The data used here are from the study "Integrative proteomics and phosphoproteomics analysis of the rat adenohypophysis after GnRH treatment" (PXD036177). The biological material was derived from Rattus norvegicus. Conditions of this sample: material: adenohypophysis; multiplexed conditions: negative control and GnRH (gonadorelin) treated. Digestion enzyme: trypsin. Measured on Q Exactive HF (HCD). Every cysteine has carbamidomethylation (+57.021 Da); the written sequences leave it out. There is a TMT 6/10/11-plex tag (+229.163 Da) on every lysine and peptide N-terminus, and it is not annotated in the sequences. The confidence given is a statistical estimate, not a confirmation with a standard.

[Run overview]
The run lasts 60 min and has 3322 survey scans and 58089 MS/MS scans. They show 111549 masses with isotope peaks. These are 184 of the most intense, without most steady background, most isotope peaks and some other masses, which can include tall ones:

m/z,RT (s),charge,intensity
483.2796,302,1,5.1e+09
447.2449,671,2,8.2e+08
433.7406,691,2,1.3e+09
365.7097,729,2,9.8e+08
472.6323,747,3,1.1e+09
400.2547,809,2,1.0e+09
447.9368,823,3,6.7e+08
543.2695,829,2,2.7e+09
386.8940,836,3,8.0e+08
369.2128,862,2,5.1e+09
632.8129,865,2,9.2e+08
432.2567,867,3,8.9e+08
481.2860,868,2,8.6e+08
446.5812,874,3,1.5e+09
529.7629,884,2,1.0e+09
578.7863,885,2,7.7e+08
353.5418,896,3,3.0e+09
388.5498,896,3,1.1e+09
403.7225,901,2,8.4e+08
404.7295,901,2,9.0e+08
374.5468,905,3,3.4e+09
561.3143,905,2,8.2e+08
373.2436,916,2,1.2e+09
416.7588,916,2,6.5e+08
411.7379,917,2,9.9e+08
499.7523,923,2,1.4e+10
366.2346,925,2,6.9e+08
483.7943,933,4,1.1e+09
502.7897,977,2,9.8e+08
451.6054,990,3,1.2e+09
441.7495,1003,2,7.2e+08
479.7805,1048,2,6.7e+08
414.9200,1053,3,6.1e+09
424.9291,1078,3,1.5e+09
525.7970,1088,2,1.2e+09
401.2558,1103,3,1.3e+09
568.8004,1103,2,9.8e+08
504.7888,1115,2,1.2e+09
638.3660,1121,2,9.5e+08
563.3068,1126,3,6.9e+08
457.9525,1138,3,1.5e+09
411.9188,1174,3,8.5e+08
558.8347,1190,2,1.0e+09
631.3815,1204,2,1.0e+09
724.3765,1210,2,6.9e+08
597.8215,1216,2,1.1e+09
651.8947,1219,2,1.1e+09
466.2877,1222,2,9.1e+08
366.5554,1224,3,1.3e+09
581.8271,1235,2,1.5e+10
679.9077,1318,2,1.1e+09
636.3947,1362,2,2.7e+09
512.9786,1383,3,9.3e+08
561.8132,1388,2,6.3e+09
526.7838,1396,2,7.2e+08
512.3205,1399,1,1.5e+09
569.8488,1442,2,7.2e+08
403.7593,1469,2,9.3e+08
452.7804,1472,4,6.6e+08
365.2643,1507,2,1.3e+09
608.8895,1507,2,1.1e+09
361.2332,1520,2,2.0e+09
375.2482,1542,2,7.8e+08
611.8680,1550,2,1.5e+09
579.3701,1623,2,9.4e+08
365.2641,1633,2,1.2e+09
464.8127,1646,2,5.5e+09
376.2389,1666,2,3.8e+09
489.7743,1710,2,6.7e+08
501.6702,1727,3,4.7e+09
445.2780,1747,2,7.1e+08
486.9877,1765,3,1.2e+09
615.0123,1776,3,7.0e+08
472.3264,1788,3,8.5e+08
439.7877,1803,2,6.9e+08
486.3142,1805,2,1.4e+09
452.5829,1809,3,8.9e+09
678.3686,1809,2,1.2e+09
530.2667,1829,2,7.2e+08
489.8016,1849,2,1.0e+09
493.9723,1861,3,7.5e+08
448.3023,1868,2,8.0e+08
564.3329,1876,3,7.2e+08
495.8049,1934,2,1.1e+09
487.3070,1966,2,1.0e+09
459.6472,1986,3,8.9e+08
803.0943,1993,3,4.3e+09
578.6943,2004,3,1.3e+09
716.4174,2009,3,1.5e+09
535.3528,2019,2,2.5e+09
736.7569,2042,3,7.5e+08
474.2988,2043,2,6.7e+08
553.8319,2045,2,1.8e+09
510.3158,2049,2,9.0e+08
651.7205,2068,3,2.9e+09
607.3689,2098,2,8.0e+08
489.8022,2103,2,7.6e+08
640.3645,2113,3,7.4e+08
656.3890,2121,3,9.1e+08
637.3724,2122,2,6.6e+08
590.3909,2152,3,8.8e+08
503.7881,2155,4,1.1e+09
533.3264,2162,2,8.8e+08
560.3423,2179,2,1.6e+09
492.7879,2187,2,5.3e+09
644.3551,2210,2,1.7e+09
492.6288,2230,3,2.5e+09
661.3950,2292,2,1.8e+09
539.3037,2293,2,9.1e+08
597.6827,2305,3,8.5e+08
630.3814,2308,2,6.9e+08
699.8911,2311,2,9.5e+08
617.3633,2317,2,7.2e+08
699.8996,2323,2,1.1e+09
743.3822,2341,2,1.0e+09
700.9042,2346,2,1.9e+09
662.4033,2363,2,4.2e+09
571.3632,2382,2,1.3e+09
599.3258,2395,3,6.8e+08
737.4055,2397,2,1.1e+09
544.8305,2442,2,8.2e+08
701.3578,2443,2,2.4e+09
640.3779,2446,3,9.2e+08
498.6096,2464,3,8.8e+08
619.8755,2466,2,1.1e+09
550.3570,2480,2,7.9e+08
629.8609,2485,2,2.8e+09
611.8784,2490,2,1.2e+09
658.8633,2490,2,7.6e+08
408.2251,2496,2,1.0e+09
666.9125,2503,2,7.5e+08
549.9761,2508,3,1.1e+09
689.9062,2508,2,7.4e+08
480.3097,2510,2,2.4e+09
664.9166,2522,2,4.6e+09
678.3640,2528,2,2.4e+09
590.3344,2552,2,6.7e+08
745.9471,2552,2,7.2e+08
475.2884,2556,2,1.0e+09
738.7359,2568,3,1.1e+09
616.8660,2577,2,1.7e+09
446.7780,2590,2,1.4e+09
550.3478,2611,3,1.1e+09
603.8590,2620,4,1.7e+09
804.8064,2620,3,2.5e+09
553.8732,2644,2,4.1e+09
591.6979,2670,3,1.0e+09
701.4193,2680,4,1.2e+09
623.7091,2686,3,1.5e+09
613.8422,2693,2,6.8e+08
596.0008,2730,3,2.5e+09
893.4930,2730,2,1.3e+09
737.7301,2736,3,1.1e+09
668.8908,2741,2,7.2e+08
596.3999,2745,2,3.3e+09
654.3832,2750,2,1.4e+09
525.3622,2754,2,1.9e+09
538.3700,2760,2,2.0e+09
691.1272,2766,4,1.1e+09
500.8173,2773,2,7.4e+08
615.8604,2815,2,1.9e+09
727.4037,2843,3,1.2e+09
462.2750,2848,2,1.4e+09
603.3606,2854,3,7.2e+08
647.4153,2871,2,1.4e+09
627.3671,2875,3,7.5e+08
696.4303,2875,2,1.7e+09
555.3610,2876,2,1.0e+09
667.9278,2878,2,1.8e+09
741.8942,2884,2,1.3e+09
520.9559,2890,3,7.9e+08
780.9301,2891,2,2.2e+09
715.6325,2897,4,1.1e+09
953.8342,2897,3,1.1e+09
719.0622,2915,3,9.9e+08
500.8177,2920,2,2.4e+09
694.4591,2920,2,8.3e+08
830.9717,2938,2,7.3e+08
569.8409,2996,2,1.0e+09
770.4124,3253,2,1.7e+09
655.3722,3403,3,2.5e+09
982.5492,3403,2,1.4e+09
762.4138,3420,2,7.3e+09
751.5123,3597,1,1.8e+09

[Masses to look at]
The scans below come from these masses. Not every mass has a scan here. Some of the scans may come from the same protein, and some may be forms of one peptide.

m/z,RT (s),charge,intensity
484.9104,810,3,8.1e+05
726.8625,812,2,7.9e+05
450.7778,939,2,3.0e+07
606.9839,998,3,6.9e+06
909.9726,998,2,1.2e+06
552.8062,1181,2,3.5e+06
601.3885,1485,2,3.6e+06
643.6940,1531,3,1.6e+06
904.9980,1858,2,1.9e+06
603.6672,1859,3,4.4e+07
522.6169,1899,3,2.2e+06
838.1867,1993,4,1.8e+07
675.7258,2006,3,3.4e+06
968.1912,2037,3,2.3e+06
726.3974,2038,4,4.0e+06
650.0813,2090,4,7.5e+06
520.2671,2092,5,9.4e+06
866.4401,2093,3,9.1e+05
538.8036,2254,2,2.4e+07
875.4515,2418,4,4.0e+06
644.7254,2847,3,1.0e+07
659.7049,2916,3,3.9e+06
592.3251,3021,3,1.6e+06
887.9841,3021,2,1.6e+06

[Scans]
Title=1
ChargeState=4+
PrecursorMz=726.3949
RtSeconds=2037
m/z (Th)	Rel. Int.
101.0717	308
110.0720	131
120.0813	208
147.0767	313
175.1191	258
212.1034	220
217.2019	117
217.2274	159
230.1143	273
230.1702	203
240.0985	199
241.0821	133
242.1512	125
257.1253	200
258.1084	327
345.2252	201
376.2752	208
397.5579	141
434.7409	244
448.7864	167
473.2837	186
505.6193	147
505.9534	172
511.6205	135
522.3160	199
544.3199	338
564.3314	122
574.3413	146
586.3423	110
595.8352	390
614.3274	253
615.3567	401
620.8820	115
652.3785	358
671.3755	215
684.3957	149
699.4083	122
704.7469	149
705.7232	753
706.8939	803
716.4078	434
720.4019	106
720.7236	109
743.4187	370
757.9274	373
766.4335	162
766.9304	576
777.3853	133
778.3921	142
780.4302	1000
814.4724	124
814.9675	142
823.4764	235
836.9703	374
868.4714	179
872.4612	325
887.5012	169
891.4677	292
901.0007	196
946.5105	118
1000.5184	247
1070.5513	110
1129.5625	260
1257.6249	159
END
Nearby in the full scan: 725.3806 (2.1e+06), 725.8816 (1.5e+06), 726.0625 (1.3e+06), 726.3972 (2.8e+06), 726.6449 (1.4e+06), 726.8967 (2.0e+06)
Rank 1: KEQAQM[+15.9949]LQTLQEQEQAAQGLR
Probability: 99%
Source protein: Nuclear mitotic apparatus protein 1 (Numa1, F1LW91)
Interpreted peaks:
m/z 175.1191: y1
m/z 345.2252: y3
m/z 473.2837: y4
m/z 544.3199: y5
m/z 615.3567: y6
m/z 743.4187: y7
m/z 872.4612: y8
m/z 1000.5184: y9
m/z 1129.5625: y10
m/z 1257.6249: y11
m/z 522.3160: b5^2
m/z 595.8352: b6^2
m/z 652.3785: b7^2
m/z 716.4078: b8^2
m/z 766.9304: b9^2
m/z 823.4764: b10^2
m/z 887.5012: b11^2
m/z 757.9274: b9-18^2
m/z 814.4724: b10-18^2
m/z 257.1253: int AQG
m/z 101.0717: immonium Q
m/z 230.1702: whole tag
m/z 814.9675: b10-18^2+i

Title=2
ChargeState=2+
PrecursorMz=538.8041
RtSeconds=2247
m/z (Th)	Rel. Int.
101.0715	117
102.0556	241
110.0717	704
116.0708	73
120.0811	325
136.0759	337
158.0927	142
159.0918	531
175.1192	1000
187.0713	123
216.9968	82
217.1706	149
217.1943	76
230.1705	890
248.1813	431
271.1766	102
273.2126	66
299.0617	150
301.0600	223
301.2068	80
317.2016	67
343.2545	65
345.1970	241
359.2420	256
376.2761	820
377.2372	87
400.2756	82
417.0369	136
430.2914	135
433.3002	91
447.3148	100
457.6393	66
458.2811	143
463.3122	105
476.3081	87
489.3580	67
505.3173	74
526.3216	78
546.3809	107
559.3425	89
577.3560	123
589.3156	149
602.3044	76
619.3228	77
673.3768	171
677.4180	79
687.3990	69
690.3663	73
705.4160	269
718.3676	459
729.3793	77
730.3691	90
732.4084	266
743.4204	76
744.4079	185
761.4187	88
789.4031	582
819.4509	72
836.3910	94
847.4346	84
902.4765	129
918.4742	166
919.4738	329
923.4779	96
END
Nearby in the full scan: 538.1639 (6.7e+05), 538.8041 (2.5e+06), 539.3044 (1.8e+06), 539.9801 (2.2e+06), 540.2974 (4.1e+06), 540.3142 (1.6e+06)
Rank 1: DLMEAIR
Probability: 99%
Source protein: Migration and invasion enhancer 1 (Mien1, D3ZSU7)
Interpreted peaks:
m/z 175.1192: y1
m/z 359.2420: y3
m/z 619.3228: y5
m/z 732.4084: y6
m/z 345.1970: b1
m/z 458.2811: b2
m/z 718.3676: b4
m/z 789.4031: b5
m/z 158.0927: y1-17
m/z 271.1766: y2-17
m/z 317.2016: a1
m/z 430.2914: a2
m/z 690.3663: a4
m/z 102.0556: immonium E
m/z 230.1705: whole tag

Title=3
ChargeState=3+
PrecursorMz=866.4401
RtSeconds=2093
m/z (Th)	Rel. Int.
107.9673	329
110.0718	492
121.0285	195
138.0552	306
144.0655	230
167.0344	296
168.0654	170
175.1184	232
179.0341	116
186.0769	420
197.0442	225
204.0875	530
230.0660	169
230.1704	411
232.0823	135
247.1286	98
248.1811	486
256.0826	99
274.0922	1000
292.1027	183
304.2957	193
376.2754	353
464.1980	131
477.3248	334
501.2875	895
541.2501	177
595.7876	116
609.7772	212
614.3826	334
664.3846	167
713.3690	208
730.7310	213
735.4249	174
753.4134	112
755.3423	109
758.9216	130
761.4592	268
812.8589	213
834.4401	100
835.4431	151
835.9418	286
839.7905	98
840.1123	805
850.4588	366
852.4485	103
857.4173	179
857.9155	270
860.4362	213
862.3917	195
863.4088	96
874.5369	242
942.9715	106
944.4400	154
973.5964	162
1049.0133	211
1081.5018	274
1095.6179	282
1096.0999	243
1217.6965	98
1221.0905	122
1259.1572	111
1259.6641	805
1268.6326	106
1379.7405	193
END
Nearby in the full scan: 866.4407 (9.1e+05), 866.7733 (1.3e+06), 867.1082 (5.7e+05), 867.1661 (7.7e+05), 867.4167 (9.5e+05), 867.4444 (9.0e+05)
Rank 1: GVDPDCAHHYQDVLFHTK
Probability: 99%
Source protein: IQ motif containing GTPase activating protein 2 (Iqgap2, A0A8I6AM38)
Interpreted peaks:
m/z 376.2754: y1
m/z 477.3248: y2
m/z 614.3826: y3
m/z 761.4592: y4
m/z 874.5369: y5
m/z 973.5964: y6
m/z 1379.7405: y9
m/z 758.9216: y10^2
m/z 942.9715: y13^2
m/z 1049.0133: y15^2
m/z 501.2875: b3
m/z 713.3690: b5
m/z 944.4400: b7
m/z 1081.5018: b8
m/z 541.2501: b8^2
m/z 609.7772: b9^2
m/z 755.3423: b11^2
m/z 812.8589: b12^2
m/z 862.3917: b13^2
m/z 860.4362: precursor-18^3
m/z 110.0718: immonium H
m/z 230.1704: whole tag

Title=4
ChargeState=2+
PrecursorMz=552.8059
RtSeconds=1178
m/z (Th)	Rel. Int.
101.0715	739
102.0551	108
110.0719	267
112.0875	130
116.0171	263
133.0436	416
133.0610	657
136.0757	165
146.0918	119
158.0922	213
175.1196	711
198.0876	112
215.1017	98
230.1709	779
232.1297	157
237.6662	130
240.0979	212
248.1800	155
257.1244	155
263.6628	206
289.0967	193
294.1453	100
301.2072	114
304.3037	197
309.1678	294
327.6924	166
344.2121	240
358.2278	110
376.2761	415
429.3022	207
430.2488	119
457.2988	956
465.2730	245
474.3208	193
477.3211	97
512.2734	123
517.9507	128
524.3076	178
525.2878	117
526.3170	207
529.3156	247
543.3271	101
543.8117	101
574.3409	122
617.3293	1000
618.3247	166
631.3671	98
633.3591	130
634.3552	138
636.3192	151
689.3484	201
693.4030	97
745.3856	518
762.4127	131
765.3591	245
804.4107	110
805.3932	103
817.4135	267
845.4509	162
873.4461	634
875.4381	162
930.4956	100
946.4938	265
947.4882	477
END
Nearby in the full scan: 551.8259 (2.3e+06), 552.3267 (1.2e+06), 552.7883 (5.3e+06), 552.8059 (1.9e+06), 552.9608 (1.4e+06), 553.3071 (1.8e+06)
Rank 1: AEVCQLR
Probability: 90%
Source protein: Liprin-alpha-3 (Ppfia3, Q91Z79)
Interpreted peaks:
m/z 175.1196: y1
m/z 804.4107: y6
m/z 301.2072: b1
m/z 430.2488: b2
m/z 529.3156: b3
m/z 689.3484: b4
m/z 817.4135: b5
m/z 930.4956: b6
m/z 158.0922: y1-17
m/z 101.0715: immonium Q
m/z 102.0551: immonium E
m/z 112.0875: immonium R-17
m/z 133.0436: immonium C(cam)
m/z 230.1709: whole tag

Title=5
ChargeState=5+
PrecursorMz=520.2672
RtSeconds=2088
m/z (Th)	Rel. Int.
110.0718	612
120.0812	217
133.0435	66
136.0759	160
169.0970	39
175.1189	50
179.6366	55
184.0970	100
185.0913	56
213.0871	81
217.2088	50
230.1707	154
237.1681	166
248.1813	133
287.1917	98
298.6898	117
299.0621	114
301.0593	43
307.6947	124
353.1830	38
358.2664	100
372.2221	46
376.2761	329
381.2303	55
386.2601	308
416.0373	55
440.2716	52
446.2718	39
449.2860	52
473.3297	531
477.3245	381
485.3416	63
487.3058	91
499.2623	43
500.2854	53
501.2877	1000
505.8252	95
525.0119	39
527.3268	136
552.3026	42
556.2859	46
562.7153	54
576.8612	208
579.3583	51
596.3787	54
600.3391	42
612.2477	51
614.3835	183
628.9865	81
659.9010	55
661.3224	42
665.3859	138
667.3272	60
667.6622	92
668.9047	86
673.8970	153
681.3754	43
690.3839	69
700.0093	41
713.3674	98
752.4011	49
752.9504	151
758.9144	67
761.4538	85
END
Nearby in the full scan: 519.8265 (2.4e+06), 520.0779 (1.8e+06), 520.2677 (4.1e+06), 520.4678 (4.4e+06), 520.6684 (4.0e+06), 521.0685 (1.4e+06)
Same neutral mass as scan 3, at another charge and at about the same time. Recurring here: scan 3's b3, b5, y1, y2, y3, y4 and y10^2.
Rank 1: GVDPDCAHHYQDVLFHTK
Probability: 99%
Source protein: IQ motif containing GTPase activating protein 2 (Iqgap2, A0A8I6AM38)
Interpreted peaks:
m/z 376.2761: y1
m/z 477.3245: y2
m/z 614.3835: y3
m/z 307.6947: y3^2
m/z 761.4538: y4
m/z 381.2303: y4^2
m/z 487.3058: y6^2
m/z 690.3839: y9^2
m/z 758.9144: y10^2
m/z 628.9865: y13^3
m/z 667.3272: y14^3
m/z 287.1917: b1
m/z 386.2601: b2
m/z 501.2877: b3
m/z 713.3674: b5
m/z 596.3787: y3-18
m/z 298.6898: y3-18^2
m/z 372.2221: y4-18^2
m/z 600.3391: y8-17^2
m/z 681.3754: y9-18^2
m/z 358.2664: a2
m/z 185.0913: int DP-28
m/z 213.0871: int DP
m/z 110.0718: immonium H
m/z 120.0812: immonium F
m/z 133.0435: immonium C(cam)
m/z 136.0759: immonium Y
m/z 230.1707: whole tag
m/z 667.6622: y14^3+i

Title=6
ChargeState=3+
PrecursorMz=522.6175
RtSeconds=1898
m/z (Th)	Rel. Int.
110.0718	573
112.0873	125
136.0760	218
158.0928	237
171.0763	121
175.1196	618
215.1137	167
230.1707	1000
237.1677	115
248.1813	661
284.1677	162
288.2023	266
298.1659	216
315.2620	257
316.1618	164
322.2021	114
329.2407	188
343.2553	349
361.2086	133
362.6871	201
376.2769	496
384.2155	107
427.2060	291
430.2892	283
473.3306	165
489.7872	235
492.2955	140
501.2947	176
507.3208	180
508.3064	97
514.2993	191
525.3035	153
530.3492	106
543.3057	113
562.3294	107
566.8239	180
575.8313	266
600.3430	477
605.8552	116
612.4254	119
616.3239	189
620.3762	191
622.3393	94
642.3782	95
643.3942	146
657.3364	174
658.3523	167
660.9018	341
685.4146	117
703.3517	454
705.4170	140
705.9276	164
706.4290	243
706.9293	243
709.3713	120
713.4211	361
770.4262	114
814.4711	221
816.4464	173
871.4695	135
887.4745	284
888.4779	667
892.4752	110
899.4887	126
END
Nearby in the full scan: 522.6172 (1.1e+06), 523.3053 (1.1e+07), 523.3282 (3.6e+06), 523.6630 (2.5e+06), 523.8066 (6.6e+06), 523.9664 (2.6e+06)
Rank 1: MPHEELPSLQR
Probability: 98%
Source protein: IQ motif containing GTPase activating protein 2 (Iqgap2, A0A8I6AM38)
Interpreted peaks:
m/z 175.1196: y1
m/z 600.3430: y5
m/z 713.4211: y6
m/z 361.2086: b1
m/z 298.1659: b3^2
m/z 362.6871: b4^2
m/z 427.2060: b5^2
m/z 158.0928: y1-17
m/z 110.0718: immonium H
m/z 112.0873: immonium R-17
m/z 230.1707: whole tag

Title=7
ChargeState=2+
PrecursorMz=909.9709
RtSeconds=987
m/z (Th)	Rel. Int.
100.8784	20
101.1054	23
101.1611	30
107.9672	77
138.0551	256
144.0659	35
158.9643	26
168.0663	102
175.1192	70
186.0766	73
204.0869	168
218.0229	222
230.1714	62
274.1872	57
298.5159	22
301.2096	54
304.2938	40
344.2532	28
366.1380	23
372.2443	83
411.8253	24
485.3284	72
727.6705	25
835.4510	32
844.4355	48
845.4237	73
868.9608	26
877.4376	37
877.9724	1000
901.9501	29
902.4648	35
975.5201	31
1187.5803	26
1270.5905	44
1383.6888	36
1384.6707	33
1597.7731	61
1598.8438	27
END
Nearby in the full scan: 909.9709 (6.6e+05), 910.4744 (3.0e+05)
Rank 1: AALM[+15.9949]QSQGQQQEVR
Probability: 99%
Source protein: Nuclear mitotic apparatus protein 1 (Numa1, F1LW91)
Interpreted peaks:
m/z 175.1192: y1
m/z 274.1872: y2
m/z 844.4355: y7
m/z 1187.5803: y10
m/z 301.2096: b1
m/z 372.2443: b2
m/z 485.3284: b3
m/z 975.5201: b7
m/z 344.2532: a2
m/z 877.9724: precursor-64^2
m/z 230.1714: whole tag

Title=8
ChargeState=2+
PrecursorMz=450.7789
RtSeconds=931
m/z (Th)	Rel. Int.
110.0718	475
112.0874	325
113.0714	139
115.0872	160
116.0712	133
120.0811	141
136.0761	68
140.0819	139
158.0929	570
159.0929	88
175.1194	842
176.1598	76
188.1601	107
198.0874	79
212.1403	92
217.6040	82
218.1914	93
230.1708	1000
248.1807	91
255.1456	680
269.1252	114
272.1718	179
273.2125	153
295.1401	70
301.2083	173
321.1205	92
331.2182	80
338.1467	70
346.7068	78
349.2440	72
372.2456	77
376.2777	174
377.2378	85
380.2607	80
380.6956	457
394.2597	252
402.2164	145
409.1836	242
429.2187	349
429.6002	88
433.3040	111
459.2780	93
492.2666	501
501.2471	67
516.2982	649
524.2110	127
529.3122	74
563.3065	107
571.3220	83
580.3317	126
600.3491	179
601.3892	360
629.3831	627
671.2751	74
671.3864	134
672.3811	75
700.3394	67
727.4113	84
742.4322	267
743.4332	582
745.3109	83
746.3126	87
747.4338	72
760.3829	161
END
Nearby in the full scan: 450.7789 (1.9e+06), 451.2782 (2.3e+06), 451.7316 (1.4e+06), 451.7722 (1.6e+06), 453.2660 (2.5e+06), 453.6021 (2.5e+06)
Rank 1: AASGLPR
Probability: 99%
Source protein: Selenocysteine lyase (Scly, Q68FT9)
Interpreted peaks:
m/z 175.1194: y1
m/z 272.1718: y2
m/z 529.3122: y5
m/z 600.3491: y6
m/z 301.2083: b1
m/z 372.2456: b2
m/z 459.2780: b3
m/z 516.2982: b4
m/z 629.3831: b5
m/z 158.0929: y1-17
m/z 255.1456: y2-17
m/z 273.2125: a1
m/z 601.3892: a5
m/z 112.0874: immonium R-17
m/z 230.1708: whole tag

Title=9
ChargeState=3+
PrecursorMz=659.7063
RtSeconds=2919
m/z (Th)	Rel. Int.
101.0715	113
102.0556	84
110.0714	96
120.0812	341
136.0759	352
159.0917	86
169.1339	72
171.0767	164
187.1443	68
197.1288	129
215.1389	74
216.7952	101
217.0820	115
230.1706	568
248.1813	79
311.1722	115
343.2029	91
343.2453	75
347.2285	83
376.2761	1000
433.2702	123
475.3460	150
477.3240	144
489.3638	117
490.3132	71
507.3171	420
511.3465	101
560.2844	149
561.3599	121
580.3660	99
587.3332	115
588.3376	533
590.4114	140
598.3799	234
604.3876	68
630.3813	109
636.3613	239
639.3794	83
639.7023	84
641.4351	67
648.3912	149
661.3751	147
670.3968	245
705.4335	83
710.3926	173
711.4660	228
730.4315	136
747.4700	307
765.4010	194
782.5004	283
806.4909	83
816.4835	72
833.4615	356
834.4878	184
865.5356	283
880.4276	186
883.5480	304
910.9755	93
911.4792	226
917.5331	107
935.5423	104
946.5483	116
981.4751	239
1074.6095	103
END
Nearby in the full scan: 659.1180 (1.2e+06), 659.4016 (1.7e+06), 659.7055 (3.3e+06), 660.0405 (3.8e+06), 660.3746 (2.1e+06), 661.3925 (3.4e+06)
Rank 1: PALSLATITDEEMK
Probability: 99%
Source protein: Nuclear mitotic apparatus protein 1 (Numa1, F1LW91)
Interpreted peaks:
m/z 376.2761: y1
m/z 507.3171: y2
m/z 636.3613: y3
m/z 765.4010: y4
m/z 880.4276: y5
m/z 981.4751: y6
m/z 511.3465: b3
m/z 598.3799: b4
m/z 711.4660: b5
m/z 782.5004: b6
m/z 883.5480: b7
m/z 580.3660: b4-18
m/z 865.5356: b7-18
m/z 102.0556: immonium E
m/z 230.1706: whole tag

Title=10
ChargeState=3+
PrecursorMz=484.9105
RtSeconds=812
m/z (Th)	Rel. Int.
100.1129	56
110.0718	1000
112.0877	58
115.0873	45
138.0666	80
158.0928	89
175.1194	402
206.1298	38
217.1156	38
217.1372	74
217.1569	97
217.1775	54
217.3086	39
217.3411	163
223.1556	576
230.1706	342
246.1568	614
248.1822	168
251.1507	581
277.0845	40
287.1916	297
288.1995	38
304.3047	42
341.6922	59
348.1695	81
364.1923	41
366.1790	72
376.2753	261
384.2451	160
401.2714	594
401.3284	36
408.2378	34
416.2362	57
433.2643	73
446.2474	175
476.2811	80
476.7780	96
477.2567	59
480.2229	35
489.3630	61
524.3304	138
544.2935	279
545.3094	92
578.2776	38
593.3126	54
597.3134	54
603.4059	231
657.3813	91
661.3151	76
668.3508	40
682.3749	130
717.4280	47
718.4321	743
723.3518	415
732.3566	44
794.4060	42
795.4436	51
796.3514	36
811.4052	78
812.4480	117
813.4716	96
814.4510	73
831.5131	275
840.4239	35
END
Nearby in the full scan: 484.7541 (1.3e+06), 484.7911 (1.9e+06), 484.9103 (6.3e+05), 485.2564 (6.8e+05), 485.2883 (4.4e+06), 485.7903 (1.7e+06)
Rank 1: DAQIAM[+15.9949]M[+15.9949]QQR
Probability: 90%
Source protein: Nuclear mitotic apparatus protein 1 (Numa1, F1LW91)
Interpreted peaks:
m/z 175.1194: y1
m/z 578.2776: y4
m/z 796.3514: y6
m/z 416.2362: b2
m/z 544.2935: b3
m/z 657.3813: b4
m/z 158.0928: y1-17
m/z 661.3151: y5-64
m/z 112.0877: immonium R-17
m/z 230.1706: whole tag

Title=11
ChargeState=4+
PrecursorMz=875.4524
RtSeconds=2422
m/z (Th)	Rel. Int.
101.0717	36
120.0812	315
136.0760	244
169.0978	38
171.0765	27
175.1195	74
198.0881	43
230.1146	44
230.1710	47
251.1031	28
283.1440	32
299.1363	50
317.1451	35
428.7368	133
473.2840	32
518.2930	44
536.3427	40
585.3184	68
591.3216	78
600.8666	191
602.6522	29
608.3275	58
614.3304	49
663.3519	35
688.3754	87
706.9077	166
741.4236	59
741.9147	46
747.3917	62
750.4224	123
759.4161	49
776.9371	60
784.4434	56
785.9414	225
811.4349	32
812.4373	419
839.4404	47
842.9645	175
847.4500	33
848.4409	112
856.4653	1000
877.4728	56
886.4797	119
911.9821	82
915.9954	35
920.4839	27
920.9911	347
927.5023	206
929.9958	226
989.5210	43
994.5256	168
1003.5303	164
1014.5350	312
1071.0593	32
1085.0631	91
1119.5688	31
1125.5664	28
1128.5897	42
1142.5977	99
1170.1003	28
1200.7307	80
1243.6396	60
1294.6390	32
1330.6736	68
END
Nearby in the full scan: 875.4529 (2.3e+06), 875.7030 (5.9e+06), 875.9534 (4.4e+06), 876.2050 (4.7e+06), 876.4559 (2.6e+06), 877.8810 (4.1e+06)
Rank 1: KLELEEPDSANSSFYSTQSAPASQANLR
Probability: 99%
Source protein: Nuclear mitotic apparatus protein 1 (Numa1, F1LW91)
Interpreted peaks:
m/z 175.1195: y1
m/z 473.2840: y4
m/z 688.3754: y6
m/z 759.4161: y7
m/z 856.4653: y8
m/z 428.7368: y8^2
m/z 927.5023: y9
m/z 1014.5350: y10
m/z 1142.5977: y11
m/z 1243.6396: y12
m/z 1330.6736: y13
m/z 536.3427: b5^2
m/z 1200.7307: b6
m/z 600.8666: b6^2
m/z 706.9077: b8^2
m/z 750.4224: b9^2
m/z 785.9414: b10^2
m/z 842.9645: b11^2
m/z 886.4797: b12^2
m/z 929.9958: b13^2
m/z 1003.5303: b14^2
m/z 1085.0631: b15^2
m/z 839.4404: y8-17
m/z 1125.5664: y11-17
m/z 741.4236: b9-18^2
m/z 741.9147: b9-17^2
m/z 776.9371: b10-18^2
m/z 877.4728: b12-18^2
m/z 920.9911: b13-18^2
m/z 994.5256: b14-18^2
m/z 1119.5688: b16-18^2
m/z 1170.1003: b17-18^2
m/z 169.0978: int AP
m/z 230.1146: int TQ
m/z 251.1031: int YS
m/z 299.1363: int STQ-18
m/z 317.1451: int STQ
m/z 101.0717: immonium Q
m/z 120.0812: immonium F
m/z 136.0760: immonium Y
m/z 230.1710: whole tag

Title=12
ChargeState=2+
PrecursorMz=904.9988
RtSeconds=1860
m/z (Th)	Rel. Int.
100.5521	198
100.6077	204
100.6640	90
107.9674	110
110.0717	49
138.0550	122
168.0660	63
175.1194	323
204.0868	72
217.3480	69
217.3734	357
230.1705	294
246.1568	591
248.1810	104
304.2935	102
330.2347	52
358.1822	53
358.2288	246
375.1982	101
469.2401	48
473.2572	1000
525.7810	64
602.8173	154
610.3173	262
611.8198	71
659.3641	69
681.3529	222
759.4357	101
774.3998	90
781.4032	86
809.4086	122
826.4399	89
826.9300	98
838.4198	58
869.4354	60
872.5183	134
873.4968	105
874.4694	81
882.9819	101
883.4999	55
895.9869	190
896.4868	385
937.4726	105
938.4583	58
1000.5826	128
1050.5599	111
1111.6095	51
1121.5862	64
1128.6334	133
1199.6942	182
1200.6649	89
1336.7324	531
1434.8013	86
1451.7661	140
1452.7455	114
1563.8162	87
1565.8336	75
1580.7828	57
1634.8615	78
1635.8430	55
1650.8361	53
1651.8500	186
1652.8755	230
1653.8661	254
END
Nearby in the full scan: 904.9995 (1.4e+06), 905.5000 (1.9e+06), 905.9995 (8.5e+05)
Rank 1: QDHAQQLATIVEAR
Probability: 99%
Source protein: Nuclear mitotic apparatus protein 1 (Numa1, F1LW91)
Interpreted peaks:
m/z 175.1194: y1
m/z 246.1568: y2
m/z 375.1982: y3
m/z 759.4357: y7
m/z 872.5183: y8
m/z 1000.5826: y9
m/z 1128.6334: y10
m/z 1199.6942: y11
m/z 1336.7324: y12
m/z 1451.7661: y13
m/z 358.2288: b1
m/z 473.2572: b2
m/z 610.3173: b3
m/z 681.3529: b4
m/z 809.4086: b5
m/z 937.4726: b6
m/z 1050.5599: b7
m/z 525.7810: b7^2
m/z 1121.5862: b8
m/z 611.8198: b9^2
m/z 1434.8013: b11
m/z 1563.8162: b12
m/z 1634.8615: b13
m/z 1111.6095: y10-17
m/z 602.8173: b9-18^2
m/z 659.3641: b10-18^2
m/z 330.2347: a1
m/z 895.9869: precursor-18^2
m/z 896.4868: precursor-17^2
m/z 110.0717: immonium H
m/z 230.1705: whole tag

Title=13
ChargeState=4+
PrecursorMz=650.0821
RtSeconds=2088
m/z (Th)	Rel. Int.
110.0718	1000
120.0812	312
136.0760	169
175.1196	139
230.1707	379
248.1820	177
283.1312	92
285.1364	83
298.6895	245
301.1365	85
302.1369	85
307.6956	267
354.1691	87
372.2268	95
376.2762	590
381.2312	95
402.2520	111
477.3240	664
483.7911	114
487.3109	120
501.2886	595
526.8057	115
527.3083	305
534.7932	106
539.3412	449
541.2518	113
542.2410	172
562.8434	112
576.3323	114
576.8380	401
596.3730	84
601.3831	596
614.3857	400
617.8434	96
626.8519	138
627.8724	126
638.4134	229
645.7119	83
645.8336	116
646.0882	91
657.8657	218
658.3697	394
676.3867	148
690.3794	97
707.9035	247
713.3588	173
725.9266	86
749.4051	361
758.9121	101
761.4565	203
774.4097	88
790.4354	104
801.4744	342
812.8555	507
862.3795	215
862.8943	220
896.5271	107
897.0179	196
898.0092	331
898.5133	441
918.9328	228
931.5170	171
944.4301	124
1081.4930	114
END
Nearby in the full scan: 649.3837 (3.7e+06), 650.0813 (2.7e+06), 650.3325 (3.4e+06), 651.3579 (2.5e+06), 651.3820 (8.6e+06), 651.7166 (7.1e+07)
Same neutral mass as scan 5, at another charge and at about the same time. The peaks in common include that scan's y2, y3, y3^2, y4, y4^2, y6^2, y9^2 and y10^2.
Rank 1: GVDPDCAHHYQDVLFHTK
Probability: 99%
Source protein: IQ motif containing GTPase activating protein 2 (Iqgap2, A0A8I6AM38)
Interpreted peaks:
m/z 376.2762: y1
m/z 477.3240: y2
m/z 614.3857: y3
m/z 307.6956: y3^2
m/z 761.4565: y4
m/z 381.2312: y4^2
m/z 487.3109: y6^2
m/z 690.3794: y9^2
m/z 758.9121: y10^2
m/z 501.2886: b3
m/z 713.3588: b5
m/z 944.4301: b7
m/z 1081.4930: b8
m/z 541.2518: b8^2
m/z 812.8555: b12^2
m/z 542.2410: b12^3
m/z 862.3795: b13^2
m/z 918.9328: b14^2
m/z 596.3730: y3-18
m/z 298.6895: y3-18^2
m/z 372.2268: y4-18^2
m/z 645.8336: precursor-17^4
m/z 285.1364: int FH
m/z 110.0718: immonium H
m/z 120.0812: immonium F
m/z 136.0760: immonium Y
m/z 230.1707: whole tag
m/z 646.0882: precursor-17^4+i

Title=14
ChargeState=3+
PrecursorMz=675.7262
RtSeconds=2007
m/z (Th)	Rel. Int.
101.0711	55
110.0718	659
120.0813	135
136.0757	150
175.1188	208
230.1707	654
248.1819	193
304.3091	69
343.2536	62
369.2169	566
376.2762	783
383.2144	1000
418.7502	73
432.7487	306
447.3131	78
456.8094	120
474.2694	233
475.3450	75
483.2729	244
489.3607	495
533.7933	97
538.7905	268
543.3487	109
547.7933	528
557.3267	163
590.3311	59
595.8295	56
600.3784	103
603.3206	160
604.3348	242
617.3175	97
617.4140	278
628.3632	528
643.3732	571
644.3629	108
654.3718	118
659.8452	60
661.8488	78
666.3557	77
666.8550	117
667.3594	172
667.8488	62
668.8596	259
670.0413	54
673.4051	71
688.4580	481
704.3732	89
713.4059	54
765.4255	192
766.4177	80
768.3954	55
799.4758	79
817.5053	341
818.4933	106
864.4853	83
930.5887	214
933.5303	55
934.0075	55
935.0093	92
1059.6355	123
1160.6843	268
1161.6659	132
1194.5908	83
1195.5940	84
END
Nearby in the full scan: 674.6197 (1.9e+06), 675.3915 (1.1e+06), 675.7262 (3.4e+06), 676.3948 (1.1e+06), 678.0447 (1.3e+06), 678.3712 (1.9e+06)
Rank 1: QAQAHVTELEAQLK as its M+1 isotope
Probability: 98%
Source protein: Nuclear mitotic apparatus protein 1 (Numa1, F1LW91)
Interpreted peaks:
m/z 376.2762: y1
m/z 489.3607: y2
m/z 617.4140: y3
m/z 688.4580: y4
m/z 817.5053: y5
m/z 930.5887: y6
m/z 1059.6355: y7
m/z 1160.6843: y8
m/z 557.3267: b3
m/z 628.3632: b4
m/z 765.4255: b5
m/z 383.2144: b5^2
m/z 864.4853: b6
m/z 432.7487: b6^2
m/z 483.2729: b7^2
m/z 547.7933: b8^2
m/z 604.3348: b9^2
m/z 668.8596: b10^2
m/z 704.3732: b11^2
m/z 768.3954: b12^2
m/z 799.4758: y5-18
m/z 474.2694: b7-18^2
m/z 538.7905: b8-18^2
m/z 595.8295: b9-17^2
m/z 659.8452: b10-18^2
m/z 101.0711: immonium Q
m/z 110.0718: immonium H
m/z 230.1707: whole tag

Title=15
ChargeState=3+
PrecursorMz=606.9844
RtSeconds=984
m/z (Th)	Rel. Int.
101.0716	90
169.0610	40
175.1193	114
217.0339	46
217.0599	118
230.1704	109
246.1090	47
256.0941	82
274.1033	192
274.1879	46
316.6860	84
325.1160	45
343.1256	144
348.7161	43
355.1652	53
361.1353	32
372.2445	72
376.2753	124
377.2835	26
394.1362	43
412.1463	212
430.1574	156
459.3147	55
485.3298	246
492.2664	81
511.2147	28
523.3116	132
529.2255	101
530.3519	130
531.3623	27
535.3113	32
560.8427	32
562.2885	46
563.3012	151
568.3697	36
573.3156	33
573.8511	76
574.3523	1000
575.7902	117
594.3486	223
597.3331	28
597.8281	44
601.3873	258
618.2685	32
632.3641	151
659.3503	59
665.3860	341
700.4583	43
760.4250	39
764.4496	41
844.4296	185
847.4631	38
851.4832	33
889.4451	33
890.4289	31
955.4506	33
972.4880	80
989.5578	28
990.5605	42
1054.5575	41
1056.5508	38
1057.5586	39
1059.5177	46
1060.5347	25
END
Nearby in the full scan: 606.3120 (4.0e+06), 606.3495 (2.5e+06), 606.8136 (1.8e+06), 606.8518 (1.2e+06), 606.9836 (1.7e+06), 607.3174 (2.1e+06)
The same neutral mass as scan 7, at another charge and at about the same time. Recurring here: scan 7's b2, b3, y1, y2 and y7.
Rank 1: AALM[+15.9949]QSQGQQQEVR
Probability: 99%
Source protein: Nuclear mitotic apparatus protein 1 (Numa1, F1LW91)
Interpreted peaks:
m/z 175.1193: y1
m/z 274.1879: y2
m/z 659.3503: y5
m/z 844.4296: y7
m/z 972.4880: y8
m/z 1059.5177: y9
m/z 372.2445: b2
m/z 485.3298: b3
m/z 632.3641: b4
m/z 760.4250: b5
m/z 847.4631: b6
m/z 568.3697: b4-64
m/z 101.0716: immonium Q
m/z 230.1704: whole tag

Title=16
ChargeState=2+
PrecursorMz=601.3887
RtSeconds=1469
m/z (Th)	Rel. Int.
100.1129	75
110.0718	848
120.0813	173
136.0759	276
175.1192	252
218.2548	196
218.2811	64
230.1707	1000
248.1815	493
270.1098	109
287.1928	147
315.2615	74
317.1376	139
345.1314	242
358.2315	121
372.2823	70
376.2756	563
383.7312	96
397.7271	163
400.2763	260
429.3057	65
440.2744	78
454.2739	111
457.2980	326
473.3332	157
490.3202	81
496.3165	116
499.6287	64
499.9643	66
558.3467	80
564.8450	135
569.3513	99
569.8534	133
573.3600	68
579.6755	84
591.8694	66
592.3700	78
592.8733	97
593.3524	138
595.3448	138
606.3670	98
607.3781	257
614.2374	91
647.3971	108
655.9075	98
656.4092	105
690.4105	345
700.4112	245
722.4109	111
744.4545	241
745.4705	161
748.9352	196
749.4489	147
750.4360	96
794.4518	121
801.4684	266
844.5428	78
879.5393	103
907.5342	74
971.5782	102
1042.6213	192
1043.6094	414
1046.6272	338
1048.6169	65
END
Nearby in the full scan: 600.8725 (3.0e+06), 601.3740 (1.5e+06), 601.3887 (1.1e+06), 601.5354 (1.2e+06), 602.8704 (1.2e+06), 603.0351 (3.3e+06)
Rank 1: none found

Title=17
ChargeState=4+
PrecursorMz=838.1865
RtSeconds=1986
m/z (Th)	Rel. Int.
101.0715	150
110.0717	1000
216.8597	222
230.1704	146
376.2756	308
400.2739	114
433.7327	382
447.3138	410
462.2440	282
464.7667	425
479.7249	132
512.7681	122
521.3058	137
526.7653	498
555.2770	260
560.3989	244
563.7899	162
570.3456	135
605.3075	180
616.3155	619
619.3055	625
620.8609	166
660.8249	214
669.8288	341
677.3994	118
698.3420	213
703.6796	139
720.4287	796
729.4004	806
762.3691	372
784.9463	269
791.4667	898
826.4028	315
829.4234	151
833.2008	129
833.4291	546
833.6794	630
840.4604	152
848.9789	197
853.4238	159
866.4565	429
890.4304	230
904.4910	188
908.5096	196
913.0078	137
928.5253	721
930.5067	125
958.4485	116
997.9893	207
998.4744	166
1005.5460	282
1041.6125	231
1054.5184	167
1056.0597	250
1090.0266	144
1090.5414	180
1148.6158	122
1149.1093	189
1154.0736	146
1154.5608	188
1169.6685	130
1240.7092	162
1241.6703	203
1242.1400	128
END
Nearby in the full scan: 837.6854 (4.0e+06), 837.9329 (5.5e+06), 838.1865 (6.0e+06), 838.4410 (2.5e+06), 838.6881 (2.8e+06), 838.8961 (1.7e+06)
Rank 1: EAGEIHGEGQTGQQQSQLAQLHACLAK as its M+2 isotope
Probability: 99%
Source protein: Nuclear mitotic apparatus protein 1 (Numa1, F1LW91)
Interpreted peaks:
m/z 376.2756: y1
m/z 447.3138: y2
m/z 560.3989: y3
m/z 720.4287: y4
m/z 791.4667: y5
m/z 928.5253: y6
m/z 464.7667: y6^2
m/z 1041.6125: y7
m/z 521.3058: y7^2
m/z 1169.6685: y8
m/z 1240.7092: y9
m/z 620.8609: y9^2
m/z 677.3994: y10^2
m/z 784.9463: y12^2
m/z 848.9789: y13^2
m/z 913.0078: y14^2
m/z 1005.5460: y16^2
m/z 1056.0597: y17^2
m/z 1148.6158: y19^2
m/z 616.3155: b4
m/z 729.4004: b5
m/z 866.4565: b6
m/z 433.7327: b6^2
m/z 462.2440: b7^2
m/z 526.7653: b8^2
m/z 555.2770: b9^2
m/z 619.3055: b10^2
m/z 669.8288: b11^2
m/z 698.3420: b12^2
m/z 762.3691: b13^2
m/z 826.4028: b14^2
m/z 890.4304: b15^2
m/z 1054.5184: b18^2
m/z 1090.0266: b19^2
m/z 1154.0736: b20^2
m/z 840.4604: y13-17^2
m/z 904.4910: y14-17^2
m/z 660.8249: b11-18^2
m/z 833.4291: precursor-17^4
m/z 101.0715: immonium Q
m/z 110.0717: immonium H
m/z 230.1704: whole tag
m/z 833.6794: precursor-17^4+i
m/z 1149.1093: y19^2+i

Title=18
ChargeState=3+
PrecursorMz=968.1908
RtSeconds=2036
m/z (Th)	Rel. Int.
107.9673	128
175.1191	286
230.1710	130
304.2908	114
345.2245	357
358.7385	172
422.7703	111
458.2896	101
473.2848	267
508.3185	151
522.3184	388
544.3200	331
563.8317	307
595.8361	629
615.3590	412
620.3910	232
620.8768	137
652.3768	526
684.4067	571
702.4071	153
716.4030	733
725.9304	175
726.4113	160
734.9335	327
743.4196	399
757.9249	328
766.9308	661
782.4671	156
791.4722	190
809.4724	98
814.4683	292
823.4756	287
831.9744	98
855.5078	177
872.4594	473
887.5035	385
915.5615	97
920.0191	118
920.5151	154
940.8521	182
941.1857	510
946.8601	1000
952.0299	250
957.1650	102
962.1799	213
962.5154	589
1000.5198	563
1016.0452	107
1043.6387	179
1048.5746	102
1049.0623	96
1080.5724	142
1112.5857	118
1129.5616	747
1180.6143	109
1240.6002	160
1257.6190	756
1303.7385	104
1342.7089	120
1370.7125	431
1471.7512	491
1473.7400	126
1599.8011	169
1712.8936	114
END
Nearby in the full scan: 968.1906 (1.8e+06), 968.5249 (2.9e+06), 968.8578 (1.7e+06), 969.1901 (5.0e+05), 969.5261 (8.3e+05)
Same neutral mass as scan 1, in a different charge state and at about the same time. Recurring here: scan 1's y4, y5, y6, y7, y8, y9, y10 and y11.
Rank 1: KEQAQM[+15.9949]LQTLQEQEQAAQGLR
Probability: 99%
Source protein: Nuclear mitotic apparatus protein 1 (Numa1, F1LW91)
Interpreted peaks:
m/z 175.1191: y1
m/z 345.2245: y3
m/z 473.2848: y4
m/z 544.3200: y5
m/z 615.3590: y6
m/z 743.4196: y7
m/z 872.4594: y8
m/z 1000.5198: y9
m/z 1129.5616: y10
m/z 1257.6190: y11
m/z 1370.7125: y12
m/z 1471.7512: y13
m/z 1599.8011: y14
m/z 1712.8936: y15
m/z 358.7385: b2^2
m/z 422.7703: b3^2
m/z 915.5615: b4
m/z 458.2896: b4^2
m/z 1043.6387: b5
m/z 522.3184: b5^2
m/z 595.8361: b6^2
m/z 1303.7385: b7
m/z 652.3768: b7^2
m/z 716.4030: b8^2
m/z 766.9308: b9^2
m/z 823.4756: b10^2
m/z 887.5035: b11^2
m/z 952.0299: b12^2
m/z 1016.0452: b13^2
m/z 1080.5724: b14^2
m/z 1240.6002: y11-17
m/z 757.9249: b9-18^2
m/z 814.4683: b10-18^2
m/z 946.8601: precursor-64^3
m/z 962.1799: precursor-18^3
m/z 962.5154: precursor-17^3
m/z 230.1710: whole tag

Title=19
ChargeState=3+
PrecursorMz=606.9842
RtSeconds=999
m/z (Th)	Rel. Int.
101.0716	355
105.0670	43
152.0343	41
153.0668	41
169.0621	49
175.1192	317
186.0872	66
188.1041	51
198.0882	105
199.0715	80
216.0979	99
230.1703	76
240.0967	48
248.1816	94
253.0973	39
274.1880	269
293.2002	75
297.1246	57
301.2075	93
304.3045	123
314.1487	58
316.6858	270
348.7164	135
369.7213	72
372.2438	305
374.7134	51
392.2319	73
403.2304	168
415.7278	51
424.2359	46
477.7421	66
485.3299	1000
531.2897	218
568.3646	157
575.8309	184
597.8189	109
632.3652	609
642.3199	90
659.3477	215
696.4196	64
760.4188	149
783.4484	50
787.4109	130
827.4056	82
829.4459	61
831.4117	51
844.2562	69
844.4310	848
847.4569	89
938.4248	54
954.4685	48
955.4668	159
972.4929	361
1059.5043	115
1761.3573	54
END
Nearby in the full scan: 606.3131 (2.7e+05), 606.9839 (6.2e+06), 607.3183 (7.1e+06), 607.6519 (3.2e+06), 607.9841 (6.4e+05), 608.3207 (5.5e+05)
The same precursor as scan 15 and at about the same time. The peaks in common include scan 15's b4, b5, b6, y1, y2, y5, y7 and y8.
Rank 1: AALM[+15.9949]QSQGQQQEVR
Probability: 99%
Source protein: Nuclear mitotic apparatus protein 1 (Numa1, F1LW91)
Interpreted peaks:
m/z 175.1192: y1
m/z 274.1880: y2
m/z 403.2304: y3
m/z 531.2897: y4
m/z 659.3477: y5
m/z 787.4109: y6
m/z 844.4310: y7
m/z 972.4929: y8
m/z 301.2075: b1
m/z 372.2438: b2
m/z 485.3299: b3
m/z 632.3652: b4
m/z 760.4188: b5
m/z 847.4569: b6
m/z 642.3199: y5-17
m/z 827.4056: y7-17
m/z 954.4685: y8-18
m/z 955.4668: y8-17
m/z 477.7421: y8-18^2
m/z 568.3646: b4-64
m/z 829.4459: b6-18
m/z 186.0872: int QG
m/z 188.1041: int QS-28
m/z 198.0882: int QS-18
m/z 216.0979: int QS
m/z 314.1487: int QGQ
m/z 101.0716: immonium Q
m/z 230.1703: whole tag

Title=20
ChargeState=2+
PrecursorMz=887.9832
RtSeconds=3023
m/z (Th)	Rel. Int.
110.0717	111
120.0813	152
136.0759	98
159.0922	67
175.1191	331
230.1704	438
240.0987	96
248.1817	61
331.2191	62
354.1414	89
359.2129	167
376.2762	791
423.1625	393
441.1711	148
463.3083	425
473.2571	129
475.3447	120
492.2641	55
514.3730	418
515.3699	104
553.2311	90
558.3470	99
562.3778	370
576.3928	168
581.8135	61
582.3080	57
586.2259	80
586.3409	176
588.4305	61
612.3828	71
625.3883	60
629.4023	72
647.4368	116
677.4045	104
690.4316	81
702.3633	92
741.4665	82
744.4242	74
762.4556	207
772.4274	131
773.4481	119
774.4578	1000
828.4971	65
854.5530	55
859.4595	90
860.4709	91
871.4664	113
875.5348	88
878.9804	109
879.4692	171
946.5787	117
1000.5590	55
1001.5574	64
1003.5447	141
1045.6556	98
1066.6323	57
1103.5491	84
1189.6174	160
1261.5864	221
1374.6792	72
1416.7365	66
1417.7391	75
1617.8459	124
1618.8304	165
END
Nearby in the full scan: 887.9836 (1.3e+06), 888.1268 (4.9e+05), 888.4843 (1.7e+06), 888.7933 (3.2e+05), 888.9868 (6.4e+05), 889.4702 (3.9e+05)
Rank 1: ENLWSASEDLLLR
Probability: 99%
Source protein: IQ motif containing GTPase activating protein 2 (Iqgap2, A0A8I6AM38)
Interpreted peaks:
m/z 175.1191: y1
m/z 514.3730: y4
m/z 629.4023: y5
m/z 1003.5447: y9
m/z 1189.6174: y10
m/z 1416.7365: y12
m/z 359.2129: b1
m/z 473.2571: b2
m/z 586.3409: b3
m/z 772.4274: b4
m/z 859.4595: b5
m/z 1261.5864: b9
m/z 1374.6792: b10
m/z 612.3828: y5-17
m/z 331.2191: a1
m/z 558.3470: a3
m/z 744.4242: a4
m/z 878.9804: precursor-18^2
m/z 879.4692: precursor-17^2
m/z 159.0922: immonium W
m/z 230.1704: whole tag
m/z 1417.7391: y12+i

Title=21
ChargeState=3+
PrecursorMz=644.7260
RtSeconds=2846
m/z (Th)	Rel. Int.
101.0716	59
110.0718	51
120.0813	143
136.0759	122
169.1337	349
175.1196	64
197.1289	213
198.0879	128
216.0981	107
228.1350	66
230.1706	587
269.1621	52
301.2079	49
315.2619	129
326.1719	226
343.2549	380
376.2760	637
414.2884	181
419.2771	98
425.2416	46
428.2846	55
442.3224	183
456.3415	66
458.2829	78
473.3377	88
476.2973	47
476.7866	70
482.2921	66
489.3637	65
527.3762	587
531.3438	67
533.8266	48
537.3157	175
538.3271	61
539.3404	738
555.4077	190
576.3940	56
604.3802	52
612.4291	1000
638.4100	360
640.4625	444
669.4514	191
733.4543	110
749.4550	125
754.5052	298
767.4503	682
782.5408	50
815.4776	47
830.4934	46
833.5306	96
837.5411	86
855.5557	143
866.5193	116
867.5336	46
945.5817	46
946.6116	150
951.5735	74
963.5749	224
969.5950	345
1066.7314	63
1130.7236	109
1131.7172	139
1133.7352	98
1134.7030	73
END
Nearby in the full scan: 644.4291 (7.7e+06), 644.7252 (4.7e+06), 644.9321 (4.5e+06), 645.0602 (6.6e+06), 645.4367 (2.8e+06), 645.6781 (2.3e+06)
Rank 1: ALIINTNPVEVYK
Probability: 99%
Source protein: IQ motif containing GTPase activating protein 2 (Iqgap2, A0A8I6AM38)
Interpreted peaks:
m/z 376.2760: y1
m/z 539.3404: y2
m/z 638.4100: y3
m/z 767.4503: y4
m/z 866.5193: y5
m/z 963.5749: y6
m/z 482.2921: y6^2
m/z 301.2079: b1
m/z 414.2884: b2
m/z 527.3762: b3
m/z 640.4625: b4
m/z 754.5052: b5
m/z 855.5557: b6
m/z 969.5950: b7
m/z 837.5411: b6-18
m/z 169.1337: int PV-28
m/z 197.1289: int PV
m/z 198.0879: int NT-18
m/z 216.0981: int NT
m/z 228.1350: int IN
m/z 326.1719: int PVE
m/z 425.2416: int PVEV
m/z 136.0759: immonium Y
m/z 230.1706: whole tag

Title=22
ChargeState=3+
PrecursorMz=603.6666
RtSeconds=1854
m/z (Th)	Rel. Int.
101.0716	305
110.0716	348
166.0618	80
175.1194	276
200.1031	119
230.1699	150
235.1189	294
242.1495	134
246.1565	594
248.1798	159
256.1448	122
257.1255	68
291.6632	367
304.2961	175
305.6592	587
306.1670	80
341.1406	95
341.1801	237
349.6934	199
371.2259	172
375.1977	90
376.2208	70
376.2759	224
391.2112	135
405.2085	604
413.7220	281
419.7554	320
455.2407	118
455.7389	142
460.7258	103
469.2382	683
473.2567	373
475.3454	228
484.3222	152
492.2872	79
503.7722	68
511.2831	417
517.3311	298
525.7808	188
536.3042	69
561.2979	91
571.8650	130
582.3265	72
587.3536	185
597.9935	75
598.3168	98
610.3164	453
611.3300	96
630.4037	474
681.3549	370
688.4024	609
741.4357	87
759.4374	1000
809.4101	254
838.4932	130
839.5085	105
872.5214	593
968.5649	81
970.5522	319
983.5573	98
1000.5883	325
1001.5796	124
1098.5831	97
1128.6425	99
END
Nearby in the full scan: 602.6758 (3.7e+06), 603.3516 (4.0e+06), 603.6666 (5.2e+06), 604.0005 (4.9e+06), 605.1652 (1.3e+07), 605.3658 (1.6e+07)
The same neutral mass as scan 12, at another charge and at about the same time. Shared peaks include scan 12's b7^2, y1, y2, y3, y7, y8, y9 and y10.
Rank 1: QDHAQQLATIVEAR
Probability: 99%
Source protein: Nuclear mitotic apparatus protein 1 (Numa1, F1LW91)
Interpreted peaks:
m/z 175.1194: y1
m/z 246.1565: y2
m/z 375.1977: y3
m/z 587.3536: y5
m/z 688.4024: y6
m/z 759.4374: y7
m/z 872.5214: y8
m/z 1000.5883: y9
m/z 1128.6425: y10
m/z 473.2567: b2
m/z 610.3164: b3
m/z 305.6592: b3^2
m/z 681.3549: b4
m/z 341.1801: b4^2
m/z 809.4101: b5
m/z 405.2085: b5^2
m/z 469.2382: b6^2
m/z 525.7808: b7^2
m/z 561.2979: b8^2
m/z 741.4357: y7-18
m/z 983.5573: y9-17
m/z 492.2872: y9-17^2
m/z 455.2407: b2-18
m/z 460.7258: b6-17^2
m/z 582.3265: a3
m/z 597.9935: precursor-17^3
m/z 200.1031: int AQ
m/z 242.1495: int QL
m/z 257.1255: int QQ
m/z 101.0716: immonium Q
m/z 110.0716: immonium H
m/z 230.1699: whole tag

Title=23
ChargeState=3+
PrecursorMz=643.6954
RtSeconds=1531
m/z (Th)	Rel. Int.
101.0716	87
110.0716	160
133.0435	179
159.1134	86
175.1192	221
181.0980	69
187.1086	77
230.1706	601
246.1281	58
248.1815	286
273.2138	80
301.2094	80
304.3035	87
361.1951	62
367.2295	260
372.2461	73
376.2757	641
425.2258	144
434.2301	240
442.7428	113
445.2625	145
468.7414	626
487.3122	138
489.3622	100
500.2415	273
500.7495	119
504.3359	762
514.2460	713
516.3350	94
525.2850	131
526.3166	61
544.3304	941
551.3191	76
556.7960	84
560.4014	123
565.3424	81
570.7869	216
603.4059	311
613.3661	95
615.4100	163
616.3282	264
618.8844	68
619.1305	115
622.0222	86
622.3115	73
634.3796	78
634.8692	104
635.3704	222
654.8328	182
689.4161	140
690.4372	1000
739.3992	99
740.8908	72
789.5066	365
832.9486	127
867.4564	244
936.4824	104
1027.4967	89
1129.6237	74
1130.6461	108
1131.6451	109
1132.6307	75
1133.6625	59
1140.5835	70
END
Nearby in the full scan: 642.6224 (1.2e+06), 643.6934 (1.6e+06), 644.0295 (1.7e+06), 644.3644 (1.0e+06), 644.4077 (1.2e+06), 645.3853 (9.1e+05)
Rank 1: HPSSTQCLVSVQK
Probability: 99%
Source protein: Nuclear mitotic apparatus protein 1 (Numa1, F1LW91)
Interpreted peaks:
m/z 376.2757: y1
m/z 504.3359: y2
m/z 603.4059: y3
m/z 690.4372: y4
m/z 789.5066: y5
m/z 367.2295: b1
m/z 551.3191: b3
m/z 739.3992: b5
m/z 867.4564: b6
m/z 434.2301: b6^2
m/z 1027.4967: b7
m/z 514.2460: b7^2
m/z 1140.5835: b8
m/z 570.7869: b8^2
m/z 487.3122: y2-17
m/z 361.1951: b5-18^2
m/z 425.2258: b6-18^2
m/z 654.8328: b10-18^2
m/z 159.1134: int VS-28
m/z 187.1086: int VS
m/z 101.0716: immonium Q
m/z 110.0716: immonium H
m/z 133.0435: immonium C(cam)
m/z 230.1706: whole tag

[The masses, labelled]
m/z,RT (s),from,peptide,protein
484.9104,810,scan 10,DAQIAM[+15.9949]M[+15.9949]QQR,Numa1
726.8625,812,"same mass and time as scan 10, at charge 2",DAQIAM[+15.9949]M[+15.9949]QQR,Numa1
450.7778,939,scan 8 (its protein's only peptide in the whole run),AASGLPR,Scly (rests on one peptide)
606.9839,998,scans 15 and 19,AALM[+15.9949]QSQGQQQEVR,Numa1
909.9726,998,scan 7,AALM[+15.9949]QSQGQQQEVR,Numa1
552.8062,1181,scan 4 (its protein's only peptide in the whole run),AEVCQLR,Ppfia3 (rests on one peptide)
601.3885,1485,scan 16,not assigned,-
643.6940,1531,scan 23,HPSSTQCLVSVQK,Numa1
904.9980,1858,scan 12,QDHAQQLATIVEAR,Numa1
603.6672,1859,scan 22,QDHAQQLATIVEAR,Numa1
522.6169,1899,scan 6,MPHEELPSLQR,Iqgap2
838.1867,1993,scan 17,EAGEIHGEGQTGQQQSQLAQLHACLAK as its M+2 isotope,Numa1
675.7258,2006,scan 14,QAQAHVTELEAQLK as its M+1 isotope,Numa1
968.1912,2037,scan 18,KEQAQM[+15.9949]LQTLQEQEQAAQGLR,Numa1
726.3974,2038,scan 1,KEQAQM[+15.9949]LQTLQEQEQAAQGLR,Numa1
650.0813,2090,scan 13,GVDPDCAHHYQDVLFHTK,Iqgap2
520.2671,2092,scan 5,GVDPDCAHHYQDVLFHTK,Iqgap2
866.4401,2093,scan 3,GVDPDCAHHYQDVLFHTK,Iqgap2
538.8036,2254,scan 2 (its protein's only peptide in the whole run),DLMEAIR,Mien1 (rests on one peptide)
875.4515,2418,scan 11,KLELEEPDSANSSFYSTQSAPASQANLR,Numa1
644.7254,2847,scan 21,ALIINTNPVEVYK,Iqgap2
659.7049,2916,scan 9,PALSLATITDEEMK,Numa1
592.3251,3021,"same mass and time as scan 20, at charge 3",ENLWSASEDLLLR,Iqgap2
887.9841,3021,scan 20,ENLWSASEDLLLR,Iqgap2

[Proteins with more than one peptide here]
- Scans 1, 7, 9, 10, 11, 12, 14, 15, 17, 18, 19, 22 and 23: 9 peptides of Nuclear mitotic apparatus protein 1 (Numa1, F1LW91). These scans cover residues 74-86, 246-255, 524-544, 573-586, 662-675, 846-872, 973-986, 1816-1843 and 1938-1951 of its 2106 residues.
- Scans 3, 5, 6, 13, 20 and 21: 4 peptides of IQ motif containing GTPase activating protein 2 (Iqgap2, A0A8I6AM38). These scans cover residues 1-11, 485-502, 654-666 and 997-1009 of its 1575 residues.